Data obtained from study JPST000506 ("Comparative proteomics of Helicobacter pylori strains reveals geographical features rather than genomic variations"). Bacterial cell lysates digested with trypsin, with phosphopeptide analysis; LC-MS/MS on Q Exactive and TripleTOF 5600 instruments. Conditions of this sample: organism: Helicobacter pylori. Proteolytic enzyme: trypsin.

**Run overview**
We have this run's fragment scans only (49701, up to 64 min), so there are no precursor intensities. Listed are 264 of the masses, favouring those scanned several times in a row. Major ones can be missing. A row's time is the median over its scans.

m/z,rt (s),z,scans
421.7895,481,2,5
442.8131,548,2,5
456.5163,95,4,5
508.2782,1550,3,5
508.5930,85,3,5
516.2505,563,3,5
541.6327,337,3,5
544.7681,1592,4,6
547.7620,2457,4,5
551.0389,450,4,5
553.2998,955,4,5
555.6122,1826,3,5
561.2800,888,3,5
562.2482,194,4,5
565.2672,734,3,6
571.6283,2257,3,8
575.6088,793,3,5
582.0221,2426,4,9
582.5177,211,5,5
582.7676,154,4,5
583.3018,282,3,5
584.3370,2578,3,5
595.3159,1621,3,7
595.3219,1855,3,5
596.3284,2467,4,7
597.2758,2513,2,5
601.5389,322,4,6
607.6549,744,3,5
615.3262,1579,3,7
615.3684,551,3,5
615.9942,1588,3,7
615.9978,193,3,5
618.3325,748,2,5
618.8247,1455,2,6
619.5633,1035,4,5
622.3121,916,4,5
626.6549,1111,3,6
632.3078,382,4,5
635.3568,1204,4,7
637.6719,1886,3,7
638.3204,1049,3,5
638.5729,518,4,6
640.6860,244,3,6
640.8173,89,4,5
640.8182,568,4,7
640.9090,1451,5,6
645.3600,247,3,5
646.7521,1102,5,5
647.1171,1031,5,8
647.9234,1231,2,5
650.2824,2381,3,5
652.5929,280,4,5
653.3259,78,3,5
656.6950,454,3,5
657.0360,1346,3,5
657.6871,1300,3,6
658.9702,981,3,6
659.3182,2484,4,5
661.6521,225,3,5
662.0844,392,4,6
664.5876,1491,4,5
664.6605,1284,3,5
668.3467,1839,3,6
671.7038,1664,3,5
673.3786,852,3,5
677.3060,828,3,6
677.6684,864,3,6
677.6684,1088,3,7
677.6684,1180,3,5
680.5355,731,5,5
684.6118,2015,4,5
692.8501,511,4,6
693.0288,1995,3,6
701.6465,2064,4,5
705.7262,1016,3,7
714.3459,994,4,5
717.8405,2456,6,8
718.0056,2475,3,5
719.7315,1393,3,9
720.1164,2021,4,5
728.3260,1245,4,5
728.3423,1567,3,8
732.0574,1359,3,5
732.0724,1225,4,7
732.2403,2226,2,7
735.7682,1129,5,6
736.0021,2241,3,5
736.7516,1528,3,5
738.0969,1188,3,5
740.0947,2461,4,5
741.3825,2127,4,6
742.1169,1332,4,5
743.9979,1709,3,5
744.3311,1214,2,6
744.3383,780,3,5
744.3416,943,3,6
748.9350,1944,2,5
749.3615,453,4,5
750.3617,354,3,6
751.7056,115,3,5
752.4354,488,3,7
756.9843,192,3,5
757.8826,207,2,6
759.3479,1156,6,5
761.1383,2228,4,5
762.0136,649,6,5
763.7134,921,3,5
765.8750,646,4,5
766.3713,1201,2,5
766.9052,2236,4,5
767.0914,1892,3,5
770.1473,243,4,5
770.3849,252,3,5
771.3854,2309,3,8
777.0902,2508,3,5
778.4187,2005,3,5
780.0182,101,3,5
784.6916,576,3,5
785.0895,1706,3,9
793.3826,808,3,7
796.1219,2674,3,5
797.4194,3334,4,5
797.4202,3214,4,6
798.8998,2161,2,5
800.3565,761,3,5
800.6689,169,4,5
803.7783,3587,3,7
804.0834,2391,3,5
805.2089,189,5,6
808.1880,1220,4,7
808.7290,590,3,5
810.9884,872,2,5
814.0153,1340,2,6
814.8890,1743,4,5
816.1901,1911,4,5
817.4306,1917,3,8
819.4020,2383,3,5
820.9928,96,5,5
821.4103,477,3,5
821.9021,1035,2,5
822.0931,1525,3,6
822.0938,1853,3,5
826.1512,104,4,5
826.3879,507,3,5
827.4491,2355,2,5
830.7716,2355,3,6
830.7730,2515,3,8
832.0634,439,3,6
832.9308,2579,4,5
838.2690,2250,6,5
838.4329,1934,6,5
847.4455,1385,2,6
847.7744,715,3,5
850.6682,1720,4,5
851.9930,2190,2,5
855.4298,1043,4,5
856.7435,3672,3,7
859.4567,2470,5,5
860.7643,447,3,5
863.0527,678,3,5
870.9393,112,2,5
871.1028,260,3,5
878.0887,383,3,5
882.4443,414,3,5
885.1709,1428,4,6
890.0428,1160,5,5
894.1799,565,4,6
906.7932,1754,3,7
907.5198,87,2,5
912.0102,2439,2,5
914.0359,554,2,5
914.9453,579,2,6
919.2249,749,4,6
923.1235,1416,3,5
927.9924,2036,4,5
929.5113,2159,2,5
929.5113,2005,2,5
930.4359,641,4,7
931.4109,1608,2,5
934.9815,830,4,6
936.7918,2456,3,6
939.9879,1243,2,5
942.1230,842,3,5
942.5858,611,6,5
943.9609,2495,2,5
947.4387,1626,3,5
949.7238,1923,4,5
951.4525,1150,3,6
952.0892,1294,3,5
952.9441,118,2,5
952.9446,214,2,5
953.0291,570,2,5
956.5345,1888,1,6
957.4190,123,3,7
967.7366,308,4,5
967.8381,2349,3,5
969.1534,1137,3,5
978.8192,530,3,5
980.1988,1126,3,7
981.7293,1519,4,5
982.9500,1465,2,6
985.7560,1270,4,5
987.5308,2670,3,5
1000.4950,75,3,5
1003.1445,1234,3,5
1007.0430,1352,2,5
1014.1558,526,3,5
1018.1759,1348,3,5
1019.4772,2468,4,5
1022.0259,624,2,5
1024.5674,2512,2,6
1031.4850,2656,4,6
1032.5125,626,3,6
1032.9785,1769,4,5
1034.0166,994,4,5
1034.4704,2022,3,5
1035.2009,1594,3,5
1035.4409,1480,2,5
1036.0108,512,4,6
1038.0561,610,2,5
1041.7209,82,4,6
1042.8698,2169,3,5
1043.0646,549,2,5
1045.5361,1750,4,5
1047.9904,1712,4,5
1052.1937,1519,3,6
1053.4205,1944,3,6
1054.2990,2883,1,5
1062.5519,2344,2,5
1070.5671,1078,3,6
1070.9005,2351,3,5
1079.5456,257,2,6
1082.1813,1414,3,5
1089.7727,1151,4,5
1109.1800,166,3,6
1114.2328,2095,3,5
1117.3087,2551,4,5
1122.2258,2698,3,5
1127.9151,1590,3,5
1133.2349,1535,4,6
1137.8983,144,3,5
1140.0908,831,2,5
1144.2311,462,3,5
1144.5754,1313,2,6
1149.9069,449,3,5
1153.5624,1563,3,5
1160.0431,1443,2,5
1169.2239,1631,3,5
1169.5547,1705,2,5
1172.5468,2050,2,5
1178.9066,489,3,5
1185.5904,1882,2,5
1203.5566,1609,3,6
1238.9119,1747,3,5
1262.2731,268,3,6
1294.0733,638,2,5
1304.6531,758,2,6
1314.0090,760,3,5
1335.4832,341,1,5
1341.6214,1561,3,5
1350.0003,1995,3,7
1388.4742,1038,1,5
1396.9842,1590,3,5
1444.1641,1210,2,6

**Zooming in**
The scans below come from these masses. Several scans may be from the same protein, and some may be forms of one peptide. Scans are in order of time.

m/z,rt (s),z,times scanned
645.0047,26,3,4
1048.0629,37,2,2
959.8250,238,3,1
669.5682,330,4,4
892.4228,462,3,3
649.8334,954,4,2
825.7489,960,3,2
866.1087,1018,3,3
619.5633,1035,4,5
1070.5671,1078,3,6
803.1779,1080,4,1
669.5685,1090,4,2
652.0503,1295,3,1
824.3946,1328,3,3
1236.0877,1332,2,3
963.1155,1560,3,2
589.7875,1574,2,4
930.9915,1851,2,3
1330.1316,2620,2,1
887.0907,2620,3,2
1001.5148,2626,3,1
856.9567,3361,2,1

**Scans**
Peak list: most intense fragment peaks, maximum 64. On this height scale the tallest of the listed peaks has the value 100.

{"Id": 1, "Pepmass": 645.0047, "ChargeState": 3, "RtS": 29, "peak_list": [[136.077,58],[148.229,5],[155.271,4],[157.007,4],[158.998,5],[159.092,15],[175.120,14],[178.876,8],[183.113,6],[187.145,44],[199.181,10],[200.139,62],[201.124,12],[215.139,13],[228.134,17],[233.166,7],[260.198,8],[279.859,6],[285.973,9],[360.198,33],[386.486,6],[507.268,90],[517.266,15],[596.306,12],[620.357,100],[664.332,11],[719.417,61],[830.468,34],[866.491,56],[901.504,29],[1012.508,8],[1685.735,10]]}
Sequence: NLLSFNTNYFVIFANR
Estimated probability: 0.90
Close rivals: none
Protein: Ligand-gated channel (DD776_03745, A0A496JCD6)
Ion assignments: 136.077 = imm(Y), 175.120 = y1, 183.113 = int LS-H2O, 200.139 = a2, 201.124 = int LS, 228.134 = b2, 360.198 = y3, 507.268 = y4, 620.357 = y5, 719.417 = y6, 866.491 = y7

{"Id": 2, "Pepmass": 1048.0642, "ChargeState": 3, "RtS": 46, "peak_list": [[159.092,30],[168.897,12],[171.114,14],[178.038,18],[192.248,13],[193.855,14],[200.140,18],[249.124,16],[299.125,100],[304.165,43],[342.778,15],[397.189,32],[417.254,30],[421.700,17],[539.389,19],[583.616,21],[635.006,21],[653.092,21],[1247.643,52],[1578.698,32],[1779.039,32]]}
Sequence: unassigned

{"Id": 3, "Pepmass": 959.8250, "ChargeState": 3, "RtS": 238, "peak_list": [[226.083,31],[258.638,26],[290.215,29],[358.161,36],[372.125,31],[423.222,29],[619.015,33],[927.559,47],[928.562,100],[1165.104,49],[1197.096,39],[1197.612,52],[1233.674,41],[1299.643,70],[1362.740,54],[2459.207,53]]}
Sequence: EDLKPM(ox)AWGAISSLEGASHFVIYLAR
Estimated probability: 0.30
Close rivals: EDLKPM(ox)AWGALSSLEGASHFVIYLAR (confidence 0.30)
The I/L forms fit the peaks equally well.
Protein: NAD(P)H-flavin oxidoreductase (frp, A0A377RLW7), if the peptide is right
Ion assignments for the first candidate: 358.161 = b3, 1233.674 = y11, 1362.740 = y12

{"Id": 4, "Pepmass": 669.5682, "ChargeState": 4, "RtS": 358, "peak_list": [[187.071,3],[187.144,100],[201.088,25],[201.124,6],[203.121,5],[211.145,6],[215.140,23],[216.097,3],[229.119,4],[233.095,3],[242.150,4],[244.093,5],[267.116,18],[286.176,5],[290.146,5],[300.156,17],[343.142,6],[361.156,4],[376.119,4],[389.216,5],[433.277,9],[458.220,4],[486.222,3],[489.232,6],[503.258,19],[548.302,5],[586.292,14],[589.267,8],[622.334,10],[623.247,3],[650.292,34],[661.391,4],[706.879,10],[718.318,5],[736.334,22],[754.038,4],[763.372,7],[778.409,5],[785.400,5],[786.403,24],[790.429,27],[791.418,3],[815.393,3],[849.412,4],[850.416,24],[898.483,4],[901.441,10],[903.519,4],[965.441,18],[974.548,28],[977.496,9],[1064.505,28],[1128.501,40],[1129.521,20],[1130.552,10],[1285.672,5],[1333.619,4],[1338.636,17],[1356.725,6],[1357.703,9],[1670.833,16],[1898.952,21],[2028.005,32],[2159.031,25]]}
Sequence: ITNEMFIQMTQPIYDSLM(ox)NVDR
Estimated probability: 0.99
Close rivals: none
Protein: a variant or close relative of Tumor necrosis factor alpha-inducing protein (AA977_02720, A0A1A9HEG3)
Ion assignments: 187.144 = a2, 201.124 = int SL, 211.145 = int PI, 215.140 = b2, 216.097 = int TN, 233.095 = int MT, 242.150 = int IQ, 244.093 = int NE, 290.146 = y2, 343.142 = int QMT-H2O, 361.156 = int QMT, 389.216 = y3, 458.220 = b4, 489.232 = int PIYD, 503.258 = y4, 586.292 = y5-CH4SO, 589.267 = b5, 650.292 = y5, 718.318 = b6-H2O, 736.334 = b6, 763.372 = y6, 849.412 = b7, 850.416 = y7, 901.441 = y8-CH4SO, 965.441 = y8, 1064.505 = y9-CH4SO, 1128.501 = y9, 1338.636 = y11

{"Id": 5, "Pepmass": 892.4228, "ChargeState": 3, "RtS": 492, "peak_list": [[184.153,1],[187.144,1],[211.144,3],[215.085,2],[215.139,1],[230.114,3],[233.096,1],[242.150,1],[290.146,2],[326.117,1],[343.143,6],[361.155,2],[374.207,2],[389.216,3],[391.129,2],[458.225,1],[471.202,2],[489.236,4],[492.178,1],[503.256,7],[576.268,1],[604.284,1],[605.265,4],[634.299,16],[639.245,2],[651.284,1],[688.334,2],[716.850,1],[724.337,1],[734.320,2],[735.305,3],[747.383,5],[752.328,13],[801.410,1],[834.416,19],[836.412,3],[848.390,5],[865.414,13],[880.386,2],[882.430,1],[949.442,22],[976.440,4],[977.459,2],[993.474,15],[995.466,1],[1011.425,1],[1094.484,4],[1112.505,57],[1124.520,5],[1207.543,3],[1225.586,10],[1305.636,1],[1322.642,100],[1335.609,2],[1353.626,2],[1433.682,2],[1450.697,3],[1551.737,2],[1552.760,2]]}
The same neutral mass as scan 4, in a different charge state, but 2 min later. A modification may sit on another residue here, which would move the fragments between the two sites. The peaks in common include that scan's b2, b4, y2, y3 and y4.
Sequence: ITNEM(ox)FIQMTQPIYDSLMNVDR
Estimated probability: 0.99
Close rivals: none
Protein: a variant or close relative of Tumor necrosis factor alpha-inducing protein (AA977_02720, A0A1A9HEG3)
Ion assignments: 187.144 = a2, 211.144 = int PI, 215.085 = int MT-H2O, 215.139 = b2, 230.114 = int TQ, 233.096 = int MT, 242.150 = int IQ, 290.146 = y2, 343.143 = int QMT-H2O, 361.155 = int QMT, 374.207 = int PIY, 389.216 = y3, 391.129 = int NEM(ox), 458.225 = b4, 489.236 = int PIYD, 492.178 = int TNEM(ox), 503.256 = y4, 576.268 = int PIYDS, 605.265 = b5, 634.299 = y5, 688.334 = b6-CH4SO, 716.850 = y12-H2O²⁺, 724.337 = a6, 734.320 = b6-H2O, 735.305 = b6-NH3, 747.383 = y6, 752.328 = b6, 801.410 = b7-CH4SO, 834.416 = y7, 848.390 = b7-NH3, 865.414 = b7, 949.442 = y8, 976.440 = b8-NH3, 993.474 = b8, 1112.505 = y9, 1124.520 = b9, 1207.543 = b10-H2O, 1225.586 = y10, 1322.642 = y11, 1335.609 = b11-H2O, 1353.626 = b11, 1433.682 = y12-NH3, 1551.737 = y13

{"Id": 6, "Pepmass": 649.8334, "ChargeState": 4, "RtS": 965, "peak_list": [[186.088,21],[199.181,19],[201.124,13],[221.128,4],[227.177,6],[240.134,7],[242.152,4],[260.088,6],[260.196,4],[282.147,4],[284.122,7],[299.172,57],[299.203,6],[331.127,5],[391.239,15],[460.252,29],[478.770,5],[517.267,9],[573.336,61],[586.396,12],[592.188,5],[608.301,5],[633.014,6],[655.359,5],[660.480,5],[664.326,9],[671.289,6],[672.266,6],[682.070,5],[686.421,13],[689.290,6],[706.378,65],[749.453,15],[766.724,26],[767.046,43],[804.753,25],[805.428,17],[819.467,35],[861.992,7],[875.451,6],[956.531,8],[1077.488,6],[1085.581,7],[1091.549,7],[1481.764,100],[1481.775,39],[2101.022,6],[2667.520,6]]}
Sequence: no confident match

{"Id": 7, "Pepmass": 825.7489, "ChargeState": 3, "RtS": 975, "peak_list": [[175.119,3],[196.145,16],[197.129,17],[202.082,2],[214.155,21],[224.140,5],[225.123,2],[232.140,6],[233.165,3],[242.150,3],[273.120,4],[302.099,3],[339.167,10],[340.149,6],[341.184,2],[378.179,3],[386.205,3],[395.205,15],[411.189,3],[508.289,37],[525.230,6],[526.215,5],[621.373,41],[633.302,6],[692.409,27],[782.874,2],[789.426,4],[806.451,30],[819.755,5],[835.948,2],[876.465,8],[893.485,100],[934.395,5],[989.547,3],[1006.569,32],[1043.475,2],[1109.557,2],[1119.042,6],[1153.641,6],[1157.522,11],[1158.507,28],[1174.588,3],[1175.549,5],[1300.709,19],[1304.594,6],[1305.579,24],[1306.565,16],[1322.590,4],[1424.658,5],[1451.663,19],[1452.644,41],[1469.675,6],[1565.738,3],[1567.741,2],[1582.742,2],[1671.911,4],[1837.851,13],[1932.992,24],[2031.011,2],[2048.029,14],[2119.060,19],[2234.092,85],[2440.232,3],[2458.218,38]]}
Sequence: QIDADFDRVDFFISNAIIYGR
Estimated probability: 0.99
Close rivals: none
Protein: Enoyl-ACP reductase (F7218_01660, A0A1Q4N084)
Ion assignments: 175.119 = y1, 202.082 = int SN, 214.155 = a2, 224.140 = b2-H2O, 225.123 = b2-NH3, 232.140 = y2, 242.150 = b2, 273.120 = int SNA, 302.099 = int DAD, 339.167 = b3-H2O, 340.149 = b3-NH3, 378.179 = y3-NH3, 386.205 = int ISNA, 395.205 = y3, 411.189 = b4-NH3, 508.289 = y4, 525.230 = b5-H2O, 526.215 = b5-NH3, 621.373 = y5, 692.409 = y6, 782.874 = b13-H2O²⁺, 789.426 = y7-NH3, 806.451 = y7, 835.948 = y14²⁺, 876.465 = y8-NH3, 893.485 = y8, 989.547 = y9-NH3, 1006.569 = y9, 1043.475 = b9-NH3, 1153.641 = y10, 1157.522 = b10-H2O, 1158.507 = b10-NH3, 1300.709 = y11, 1304.594 = b11-H2O, 1305.579 = b11-NH3, 1451.663 = b12-H2O, 1452.644 = b12-NH3, 1469.675 = b12, 1565.738 = b13-NH3, 1837.851 = b16-NH3, 1932.992 = y16, 2031.011 = y17-NH3, 2048.029 = y17, 2119.060 = y18, 2234.092 = y19

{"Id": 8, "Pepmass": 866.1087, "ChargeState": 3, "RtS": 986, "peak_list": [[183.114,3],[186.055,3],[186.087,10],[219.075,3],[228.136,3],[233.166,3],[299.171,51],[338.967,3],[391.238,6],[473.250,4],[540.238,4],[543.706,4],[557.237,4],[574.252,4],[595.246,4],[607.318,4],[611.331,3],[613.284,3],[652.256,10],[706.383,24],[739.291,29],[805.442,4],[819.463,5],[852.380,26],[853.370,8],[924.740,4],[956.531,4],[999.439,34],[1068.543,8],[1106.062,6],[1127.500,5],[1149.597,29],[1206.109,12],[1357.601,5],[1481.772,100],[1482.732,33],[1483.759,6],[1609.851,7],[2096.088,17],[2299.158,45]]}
Sequence: no reliable match

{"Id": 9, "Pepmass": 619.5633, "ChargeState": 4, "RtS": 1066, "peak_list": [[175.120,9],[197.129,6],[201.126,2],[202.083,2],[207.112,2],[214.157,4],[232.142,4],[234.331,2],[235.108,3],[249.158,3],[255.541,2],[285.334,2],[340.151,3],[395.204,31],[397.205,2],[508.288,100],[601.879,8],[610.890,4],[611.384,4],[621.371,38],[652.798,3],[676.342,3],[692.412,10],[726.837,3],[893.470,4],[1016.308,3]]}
The same neutral mass as scan 7, in a different charge state, but 2 min later. Shared peaks include scan 7's y1, y2, y3, y4, y5, y6 and y8.
Sequence: QIDADFDRVDFFISNAIIYGR
Estimated probability: 0.90
Close rivals: none
Protein: Enoyl-ACP reductase (F7218_01660, A0A1Q4N084)
Ion assignments: 175.120 = y1, 202.083 = int SN, 214.157 = a2, 232.142 = y2, 340.151 = b3-NH3, 395.204 = y3, 508.288 = y4, 621.371 = y5, 652.798 = b11-H2O²⁺, 692.412 = y6, 726.837 = b12-NH3²⁺, 893.470 = y8

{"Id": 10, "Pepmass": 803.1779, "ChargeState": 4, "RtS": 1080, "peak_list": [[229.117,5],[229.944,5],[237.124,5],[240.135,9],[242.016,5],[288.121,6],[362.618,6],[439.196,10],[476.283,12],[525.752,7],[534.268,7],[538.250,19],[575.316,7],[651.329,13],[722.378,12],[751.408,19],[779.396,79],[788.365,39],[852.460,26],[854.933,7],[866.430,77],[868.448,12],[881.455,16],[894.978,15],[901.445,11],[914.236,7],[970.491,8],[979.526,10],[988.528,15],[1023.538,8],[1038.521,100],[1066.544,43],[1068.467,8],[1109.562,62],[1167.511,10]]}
Sequence: (pyro)-QVNGGLKPVFALGHSLGEVSAVSLSGALDFEK
Estimated probability: 0.90
Close rivals: none
Protein: Malonyl CoA-acyl carrier protein transacylase (AM496_01155, A0ABD4B7J0)
Ion assignments: 439.196 = b5, 534.268 = b6-H2O, 538.250 = y4, 651.329 = y5, 722.378 = y6, 779.396 = y7, 852.460 = y17-H2O²⁺, 866.430 = y8, 979.526 = y9, 1066.544 = y10

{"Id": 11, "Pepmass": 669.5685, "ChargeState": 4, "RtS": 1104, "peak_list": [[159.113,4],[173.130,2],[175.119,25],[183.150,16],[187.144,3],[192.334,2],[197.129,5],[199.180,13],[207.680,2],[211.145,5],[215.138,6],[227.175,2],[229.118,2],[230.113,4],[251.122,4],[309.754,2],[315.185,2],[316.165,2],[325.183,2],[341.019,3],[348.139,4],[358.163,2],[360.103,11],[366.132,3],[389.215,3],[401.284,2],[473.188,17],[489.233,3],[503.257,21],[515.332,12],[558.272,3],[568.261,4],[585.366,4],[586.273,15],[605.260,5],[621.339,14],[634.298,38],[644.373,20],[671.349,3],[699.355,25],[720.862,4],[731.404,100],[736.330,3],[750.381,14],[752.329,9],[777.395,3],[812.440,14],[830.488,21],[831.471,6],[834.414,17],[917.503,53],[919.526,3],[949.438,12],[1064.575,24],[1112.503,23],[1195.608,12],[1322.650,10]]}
Same precursor as scan 4, but 12 min later. A modification may sit on another residue here, which would move the fragments between the two sites. Recurring here: scan 4's b2, y3 and y4.
Sequence: ITNEM(ox)FIQMTQPIYDSLMNVDR
Estimated probability: 0.95
Close rivals: none
Protein: a variant or close relative of Tumor necrosis factor alpha-inducing protein (AA977_02720, A0A1A9HEG3)
Ion assignments: 175.119 = y1, 187.144 = a2, 197.129 = b2-H2O, 215.138 = b2, 366.132 = int YDS, 389.215 = y3, 489.233 = int PIYD, 503.257 = y4, 605.260 = b5, 634.298 = y5, 752.329 = b6, 834.414 = y7, 949.438 = y8, 1112.503 = y9, 1322.650 = y11
Further peaks fit a co-eluting peptide: ILDEDLIMFSVSENLIR [z=3] - 227.175 = b2, 401.284 = y3, 515.332 = y4, 586.273 = b5, 644.373 = y5, 699.355 = b6, 731.404 = y6, 812.440 = b7, 917.503 = y8, 1064.575 = y9, 1195.608 = y10

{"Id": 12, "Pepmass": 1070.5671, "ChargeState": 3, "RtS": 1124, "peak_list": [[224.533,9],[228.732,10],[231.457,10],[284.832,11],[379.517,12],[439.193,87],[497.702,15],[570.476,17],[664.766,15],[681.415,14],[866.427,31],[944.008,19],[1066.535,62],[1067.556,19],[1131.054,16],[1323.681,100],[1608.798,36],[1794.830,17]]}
The same neutral mass as scan 10, in a different charge state. The peaks in common include that scan's b5, y8 and y10.
Sequence: (pyro)-QVNGGLKPVFALGHSLGEVSAVSLSGALDFEK
Estimated probability: 0.60
Close rivals: none
Protein: Malonyl CoA-acyl carrier protein transacylase (AM496_01155, A0ABD4B7J0), if the peptide is right
Ion assignments: 439.193 = b5, 866.427 = y8, 944.008 = b19²⁺, 1066.535 = y10, 1323.681 = y13, 1608.798 = y16

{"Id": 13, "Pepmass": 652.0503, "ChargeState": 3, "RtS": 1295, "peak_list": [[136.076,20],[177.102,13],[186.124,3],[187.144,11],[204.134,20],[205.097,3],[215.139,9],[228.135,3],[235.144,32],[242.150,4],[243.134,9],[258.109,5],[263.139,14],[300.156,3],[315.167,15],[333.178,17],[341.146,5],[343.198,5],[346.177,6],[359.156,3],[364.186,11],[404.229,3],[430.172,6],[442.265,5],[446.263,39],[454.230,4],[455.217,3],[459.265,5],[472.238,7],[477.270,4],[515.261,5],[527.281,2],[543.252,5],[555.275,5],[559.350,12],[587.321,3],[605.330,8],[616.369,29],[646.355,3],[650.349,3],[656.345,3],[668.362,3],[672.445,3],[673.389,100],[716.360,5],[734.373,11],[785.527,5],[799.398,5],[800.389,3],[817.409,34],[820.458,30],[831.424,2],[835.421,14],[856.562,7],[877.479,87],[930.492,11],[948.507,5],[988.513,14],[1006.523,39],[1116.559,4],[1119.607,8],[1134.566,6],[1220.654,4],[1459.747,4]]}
Sequence: AKLEDLSNNIAILIGTLR
Estimated probability: 0.90
Close rivals: none
Protein: Apolipoprotein N-acyltransferase (F7218_00230, A0A7K1NY39)
Ion assignments: 186.124 = y3-H2O²⁺, 442.265 = b4, 559.350 = y5, 672.445 = y6, 785.527 = y7, 856.562 = y8
Further peaks fit a co-eluting peptide: YVTLQETLEGFGGILEGK [z=3] - 204.134 = y2, 263.139 = b2, 333.178 = y3, 364.186 = b3, 446.263 = y4, 477.270 = b4, 605.330 = b5, 616.369 = y6, 673.389 = y7, 734.373 = b6, 820.458 = y8, 835.421 = b7, 877.479 = y9, 948.507 = b8, 1006.523 = y10, 1119.607 = y11, 1134.566 = b10, 1220.654 = y12

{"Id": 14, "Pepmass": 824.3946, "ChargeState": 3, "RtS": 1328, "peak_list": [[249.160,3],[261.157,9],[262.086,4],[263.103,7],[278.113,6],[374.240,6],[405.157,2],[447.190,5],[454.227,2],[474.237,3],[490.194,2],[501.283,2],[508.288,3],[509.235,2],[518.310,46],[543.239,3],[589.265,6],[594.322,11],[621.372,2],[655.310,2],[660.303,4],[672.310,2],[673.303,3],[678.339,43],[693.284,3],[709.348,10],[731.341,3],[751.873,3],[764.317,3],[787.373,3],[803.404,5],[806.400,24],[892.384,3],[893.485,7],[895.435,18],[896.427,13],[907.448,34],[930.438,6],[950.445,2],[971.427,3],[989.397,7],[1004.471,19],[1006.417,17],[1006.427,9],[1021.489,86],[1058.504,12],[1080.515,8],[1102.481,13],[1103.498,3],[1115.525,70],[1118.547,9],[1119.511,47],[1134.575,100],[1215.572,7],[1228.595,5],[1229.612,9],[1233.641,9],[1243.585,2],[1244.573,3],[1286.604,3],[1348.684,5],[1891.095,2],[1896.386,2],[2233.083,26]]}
Sequence: FNQGGSVIYNYIGYWDGYLGGK
Estimated probability: 0.99
Close rivals: none
Protein: Outer membrane beta-barrel protein HofB (BB432_02415, A0AAX0RIZ1)
Ion assignments: 261.157 = y3, 374.240 = y4, 447.190 = b4, 594.322 = y6, 672.310 = b7-H2O, 673.303 = b7-NH3, 709.348 = y7, 803.404 = b8, 895.435 = y8, 1004.471 = y18-NH3²⁺, 1058.504 = y9, 1080.515 = b10, 1115.525 = y10, 1228.595 = y11, 1243.585 = b11

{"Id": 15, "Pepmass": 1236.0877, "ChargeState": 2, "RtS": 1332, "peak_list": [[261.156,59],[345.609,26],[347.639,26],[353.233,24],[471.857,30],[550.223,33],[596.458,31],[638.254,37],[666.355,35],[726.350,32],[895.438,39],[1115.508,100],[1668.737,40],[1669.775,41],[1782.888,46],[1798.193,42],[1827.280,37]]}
The same neutral mass as scan 14, in a different charge state and at about the same time. Recurring here: that scan's y3, y8 and y10.
Sequence: FNQGGSVIYNYIGYWDGYLGGK
Estimated probability: 0.60
Close rivals: none
Protein: Outer membrane beta-barrel protein HofB (BB432_02415, A0AAX0RIZ1), if the peptide is right
Ion assignments: 261.156 = y3, 895.438 = y8, 1115.508 = y10, 1668.737 = y14

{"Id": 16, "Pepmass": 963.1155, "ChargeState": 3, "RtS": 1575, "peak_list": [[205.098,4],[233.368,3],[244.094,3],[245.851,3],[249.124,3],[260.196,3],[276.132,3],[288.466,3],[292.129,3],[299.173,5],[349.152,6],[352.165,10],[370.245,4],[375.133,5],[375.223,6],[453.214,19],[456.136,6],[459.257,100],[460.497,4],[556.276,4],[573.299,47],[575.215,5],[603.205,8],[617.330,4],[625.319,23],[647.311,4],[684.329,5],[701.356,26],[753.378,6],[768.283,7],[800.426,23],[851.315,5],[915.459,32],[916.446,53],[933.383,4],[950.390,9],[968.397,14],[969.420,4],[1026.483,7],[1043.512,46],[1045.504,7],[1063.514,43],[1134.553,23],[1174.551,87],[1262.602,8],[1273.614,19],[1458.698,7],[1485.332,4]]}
Sequence: FFTPELNESALNGFQEFYQSYDLK
Estimated probability: 0.90
Close rivals: none
Protein: D-lactate dehydrogenase (cytochrome) (C2R72_08585, A0A2T6V1C8)
Ion assignments: 260.196 = y2, 299.173 = int ALN, 375.223 = y3, 625.319 = y5, 753.378 = y6, 916.446 = y7, 1045.504 = y8-H2O, 1063.514 = y8, 1174.551 = y9-H2O

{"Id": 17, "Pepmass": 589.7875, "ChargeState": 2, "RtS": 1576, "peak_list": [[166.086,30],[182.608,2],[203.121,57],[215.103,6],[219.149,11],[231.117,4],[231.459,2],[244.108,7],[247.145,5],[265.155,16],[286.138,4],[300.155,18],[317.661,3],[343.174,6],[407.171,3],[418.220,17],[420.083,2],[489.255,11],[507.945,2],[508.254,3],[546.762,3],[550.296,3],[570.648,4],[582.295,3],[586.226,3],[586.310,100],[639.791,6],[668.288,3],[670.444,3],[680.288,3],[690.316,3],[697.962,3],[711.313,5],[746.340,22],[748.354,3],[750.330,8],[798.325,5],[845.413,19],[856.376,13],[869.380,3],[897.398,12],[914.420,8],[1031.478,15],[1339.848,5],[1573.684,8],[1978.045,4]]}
Sequence: VFFNYGWVF
Estimated probability: 0.98
Close rivals: none
Protein: Outer membrane beta-barrel protein (HGK51_07025, A0ABD7CEH1)
Ion assignments: 166.086 = y1, 219.149 = a2, 247.145 = b2, 265.155 = y2, 508.254 = b4, 711.313 = b6-NH3, 897.398 = b7-NH3, 914.420 = b7

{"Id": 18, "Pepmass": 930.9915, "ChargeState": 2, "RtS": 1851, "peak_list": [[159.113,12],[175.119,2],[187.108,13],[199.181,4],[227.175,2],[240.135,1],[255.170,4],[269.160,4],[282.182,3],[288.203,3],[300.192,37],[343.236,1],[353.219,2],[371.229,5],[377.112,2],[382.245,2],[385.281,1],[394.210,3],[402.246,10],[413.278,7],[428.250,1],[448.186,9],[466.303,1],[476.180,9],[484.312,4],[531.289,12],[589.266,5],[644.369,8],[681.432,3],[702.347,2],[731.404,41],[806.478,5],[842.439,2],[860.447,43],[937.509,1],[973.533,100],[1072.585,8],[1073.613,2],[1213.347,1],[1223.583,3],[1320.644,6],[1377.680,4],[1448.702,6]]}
Sequence: SVLIAGPC(triox)VIESLENLR
Estimated probability: 0.90
Close rivals: none
Protein: 2-dehydro-3-deoxyphosphooctonate aldolase (kdsA, A0ABD7CB21)
Ion assignments: 159.113 = a2, 175.119 = y1, 187.108 = b2, 199.181 = int LI-CO, 227.175 = int LI, 282.182 = b3-H2O, 288.203 = y2, 300.192 = b3, 377.112 = int AGPC(triox), 385.281 = a4, 402.246 = y3, 413.278 = b4, 466.303 = b5-H2O, 484.312 = b5, 531.289 = y4, 644.369 = y5, 731.404 = y6, 842.439 = y7-H2O, 860.447 = y7, 973.533 = y8, 1223.583 = y10, 1320.644 = y11, 1377.680 = y12, 1448.702 = y13

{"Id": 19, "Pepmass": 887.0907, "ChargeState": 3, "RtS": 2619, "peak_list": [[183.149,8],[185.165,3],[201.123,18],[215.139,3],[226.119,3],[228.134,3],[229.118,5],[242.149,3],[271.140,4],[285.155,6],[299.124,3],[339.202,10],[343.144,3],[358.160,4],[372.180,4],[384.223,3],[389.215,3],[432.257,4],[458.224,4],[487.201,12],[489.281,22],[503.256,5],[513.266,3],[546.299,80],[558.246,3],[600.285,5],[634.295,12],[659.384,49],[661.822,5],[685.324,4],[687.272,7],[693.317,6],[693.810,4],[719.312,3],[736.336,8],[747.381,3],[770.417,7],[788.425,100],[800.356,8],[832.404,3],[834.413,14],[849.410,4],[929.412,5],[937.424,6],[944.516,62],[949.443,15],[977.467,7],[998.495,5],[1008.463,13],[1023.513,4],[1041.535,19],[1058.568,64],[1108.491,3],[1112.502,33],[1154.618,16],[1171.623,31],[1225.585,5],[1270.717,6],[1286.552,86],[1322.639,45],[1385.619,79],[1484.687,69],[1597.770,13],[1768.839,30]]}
Relative to scan 4, this peptide measures about 15.99 Da lighter. Shared peaks include that scan's b2, b4, b6, b7, y3 and y4. Moved by the same mass: that scan's y5 to 634.295, y6 to 747.381, y7 to 834.413, y8 to 949.443, y9 to 1112.502.
Sequence: ITNEMFIQMTQPIYDSLMNVDR
Estimated probability: 0.99
Close rivals: none
Protein: a variant or close relative of Tumor necrosis factor alpha-inducing protein (AA977_02720, A0A1A9HEG3)
Ion assignments: 215.139 = b2, 389.215 = y3, 458.224 = b4, 503.256 = y4, 634.295 = y5, 661.822 = y11²⁺, 719.312 = b6-NH3, 736.336 = b6, 747.381 = y6, 834.413 = y7, 849.410 = b7, 949.443 = y8, 977.467 = b8, 1112.502 = y9, 1225.585 = y10, 1322.639 = y11

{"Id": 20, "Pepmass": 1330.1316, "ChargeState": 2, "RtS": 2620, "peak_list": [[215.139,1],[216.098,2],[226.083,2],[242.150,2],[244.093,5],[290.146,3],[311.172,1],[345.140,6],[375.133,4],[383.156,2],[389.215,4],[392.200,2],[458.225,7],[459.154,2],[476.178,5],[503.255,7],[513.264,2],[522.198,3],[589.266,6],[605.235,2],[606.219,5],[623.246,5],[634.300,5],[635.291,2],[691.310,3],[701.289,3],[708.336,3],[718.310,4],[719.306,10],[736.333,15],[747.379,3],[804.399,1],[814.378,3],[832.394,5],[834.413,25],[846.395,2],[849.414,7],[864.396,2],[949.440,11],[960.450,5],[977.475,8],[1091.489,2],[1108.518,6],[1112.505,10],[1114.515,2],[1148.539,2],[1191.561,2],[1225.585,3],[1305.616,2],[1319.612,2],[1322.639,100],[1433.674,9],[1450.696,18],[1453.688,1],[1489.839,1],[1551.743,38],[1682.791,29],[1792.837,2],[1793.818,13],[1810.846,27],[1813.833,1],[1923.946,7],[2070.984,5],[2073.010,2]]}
Same neutral mass as scan 19, in a different charge state and at about the same time. The peaks in common include scan 19's y4, y5, y6, y7, y8, y9, y10 and y11.
Sequence: ITNEMFIQMTQPIYDSLMNVDR
Estimated probability: 0.99
Close rivals: none
Protein: a variant or close relative of Tumor necrosis factor alpha-inducing protein (AA977_02720, A0A1A9HEG3)
Ion assignments: 215.139 = b2, 216.098 = int TN, 226.083 = int NE-H2O, 242.150 = int IQ, 244.093 = int NE, 290.146 = y2, 311.172 = b3-H2O, 345.140 = int TNE, 375.133 = int NEM, 389.215 = y3, 392.200 = int MFI, 458.225 = b4, 476.178 = int TNEM, 503.255 = y4, 522.198 = int NEMF, 589.266 = b5, 634.300 = y5, 708.336 = a6, 719.306 = b6-NH3, 736.333 = b6, 747.379 = y6, 832.394 = b7-NH3, 834.413 = y7, 849.414 = b7, 949.440 = y8, 960.450 = b8-NH3, 977.475 = b8, 1091.489 = b9-NH3, 1108.518 = b9, 1112.505 = y9, 1191.561 = b10-H2O, 1225.585 = y10, 1305.616 = y11-NH3, 1319.612 = b11-H2O, 1322.639 = y11, 1433.674 = y12-NH3, 1450.696 = y12, 1551.743 = y13, 1682.791 = y14, 1792.837 = y15-H2O, 1793.818 = y15-NH3, 1810.846 = y15, 1923.946 = y16, 2070.984 = y17

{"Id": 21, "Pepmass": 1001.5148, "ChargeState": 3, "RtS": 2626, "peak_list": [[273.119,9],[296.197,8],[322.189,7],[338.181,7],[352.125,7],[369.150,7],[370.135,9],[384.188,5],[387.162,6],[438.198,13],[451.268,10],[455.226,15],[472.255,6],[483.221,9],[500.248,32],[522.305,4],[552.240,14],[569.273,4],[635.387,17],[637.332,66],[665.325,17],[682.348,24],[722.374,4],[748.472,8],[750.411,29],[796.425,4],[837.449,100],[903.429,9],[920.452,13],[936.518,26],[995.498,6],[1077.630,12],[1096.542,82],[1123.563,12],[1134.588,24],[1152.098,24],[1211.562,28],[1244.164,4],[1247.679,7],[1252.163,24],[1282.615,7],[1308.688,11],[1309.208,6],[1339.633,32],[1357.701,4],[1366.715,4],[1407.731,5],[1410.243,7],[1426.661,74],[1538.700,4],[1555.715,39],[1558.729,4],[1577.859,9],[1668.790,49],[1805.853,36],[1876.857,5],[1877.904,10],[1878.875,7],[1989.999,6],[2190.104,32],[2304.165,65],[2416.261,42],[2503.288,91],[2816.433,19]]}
Sequence: ANSNLSILSLLAHLESGADC(cam)VSIGEIYR
Estimated probability: 0.99
Close rivals: none
Protein: Diaminopimelate decarboxylase (lysA, P56129)
Ion assignments: 273.119 = b3, 322.189 = int LAH, 338.181 = y2, 369.150 = b4-H2O, 370.135 = b4-NH3, 387.162 = b4, 451.268 = y3, 472.255 = a5, 483.221 = b5-NH3, 500.248 = b5, 569.273 = b6-H2O, 637.332 = y5, 682.348 = b7-H2O, 750.411 = y6, 796.425 = b8-NH3, 837.449 = y7, 903.429 = y16²⁺, 936.518 = y8, 995.498 = y18²⁺, 1096.542 = y9, 1152.098 = y21²⁺, 1211.562 = y10, 1252.163 = y23²⁺, 1282.615 = y11, 1308.688 = y24²⁺, 1339.633 = y12, 1426.661 = y13, 1538.700 = y14-NH3, 1555.715 = y14, 1668.790 = y15, 1805.853 = y16, 1876.857 = y17, 1989.999 = y18, 2190.104 = y20, 2416.261 = y22, 2503.288 = y23

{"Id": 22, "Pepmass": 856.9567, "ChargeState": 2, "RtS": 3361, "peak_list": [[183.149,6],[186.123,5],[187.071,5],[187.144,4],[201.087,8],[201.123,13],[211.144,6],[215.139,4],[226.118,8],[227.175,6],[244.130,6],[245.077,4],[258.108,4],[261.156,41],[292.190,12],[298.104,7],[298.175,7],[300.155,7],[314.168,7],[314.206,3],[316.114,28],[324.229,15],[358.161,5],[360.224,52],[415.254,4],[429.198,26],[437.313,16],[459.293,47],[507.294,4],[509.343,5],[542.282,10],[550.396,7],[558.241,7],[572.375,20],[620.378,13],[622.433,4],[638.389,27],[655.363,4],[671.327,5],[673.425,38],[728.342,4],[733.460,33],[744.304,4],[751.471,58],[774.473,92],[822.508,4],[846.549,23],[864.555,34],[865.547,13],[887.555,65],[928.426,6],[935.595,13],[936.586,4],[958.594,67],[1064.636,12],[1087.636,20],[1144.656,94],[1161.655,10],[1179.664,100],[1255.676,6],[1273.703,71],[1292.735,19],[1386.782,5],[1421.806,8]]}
Sequence: not identified

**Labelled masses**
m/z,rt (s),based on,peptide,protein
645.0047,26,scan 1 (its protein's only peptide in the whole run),NLLSFNTNYFVIFANR,Ligand-gated channel (A0A496JCD6) (rests on one peptide)
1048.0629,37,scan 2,unknown,-
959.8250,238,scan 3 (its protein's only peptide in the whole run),EDLKPM(ox)AWGAISSLEGASHFVIYLAR (only a guess),"frp, if the peptide is right (rests on one peptide)"
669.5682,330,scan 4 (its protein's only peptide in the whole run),ITNEMFIQMTQPIYDSLM(ox)NVDR,a variant or close relative of Tumor necrosis factor alpha-inducing protein (A0A1A9HEG3) (rests on one peptide)
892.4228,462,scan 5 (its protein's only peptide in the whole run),ITNEM(ox)FIQMTQPIYDSLMNVDR,a variant or close relative of Tumor necrosis factor alpha-inducing protein (A0A1A9HEG3) (rests on one peptide)
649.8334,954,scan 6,unknown,-
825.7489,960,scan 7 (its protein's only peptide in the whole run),QIDADFDRVDFFISNAIIYGR,Enoyl-ACP reductase (A0A1Q4N084) (rests on one peptide)
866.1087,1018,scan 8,unknown,-
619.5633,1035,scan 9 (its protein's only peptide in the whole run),QIDADFDRVDFFISNAIIYGR,Enoyl-ACP reductase (A0A1Q4N084) (rests on one peptide)
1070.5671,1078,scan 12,(pyro)-QVNGGLKPVFALGHSLGEVSAVSLSGALDFEK (uncertain),"Malonyl CoA-acyl carrier protein transacylase (A0ABD4B7J0), if the peptide is right"
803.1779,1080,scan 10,(pyro)-QVNGGLKPVFALGHSLGEVSAVSLSGALDFEK,Malonyl CoA-acyl carrier protein transacylase (A0ABD4B7J0)
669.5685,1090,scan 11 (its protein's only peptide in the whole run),ITNEM(ox)FIQMTQPIYDSLMNVDR,a variant or close relative of Tumor necrosis factor alpha-inducing protein (A0A1A9HEG3) (rests on one peptide)
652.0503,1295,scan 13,AKLEDLSNNIAILIGTLR,Apolipoprotein N-acyltransferase (A0A7K1NY39)
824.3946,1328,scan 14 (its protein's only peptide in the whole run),FNQGGSVIYNYIGYWDGYLGGK,Outer membrane beta-barrel protein HofB (A0AAX0RIZ1) (rests on one peptide)
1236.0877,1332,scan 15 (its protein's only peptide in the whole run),FNQGGSVIYNYIGYWDGYLGGK (uncertain),"Outer membrane beta-barrel protein HofB (A0AAX0RIZ1), if the peptide is right (rests on one peptide)"
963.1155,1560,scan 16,FFTPELNESALNGFQEFYQSYDLK,D-lactate dehydrogenase (cytochrome) (A0A2T6V1C8)
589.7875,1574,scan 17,VFFNYGWVF,Outer membrane beta-barrel protein (A0ABD7CEH1)
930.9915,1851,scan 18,SVLIAGPC(triox)VIESLENLR,kdsA
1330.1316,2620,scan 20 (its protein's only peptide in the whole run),ITNEMFIQMTQPIYDSLMNVDR,a variant or close relative of Tumor necrosis factor alpha-inducing protein (A0A1A9HEG3) (rests on one peptide)
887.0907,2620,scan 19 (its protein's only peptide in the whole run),ITNEMFIQMTQPIYDSLMNVDR,a variant or close relative of Tumor necrosis factor alpha-inducing protein (A0A1A9HEG3) (rests on one peptide)
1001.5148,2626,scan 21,ANSNLSILSLLAHLESGADC(cam)VSIGEIYR,lysA
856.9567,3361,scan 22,unknown,-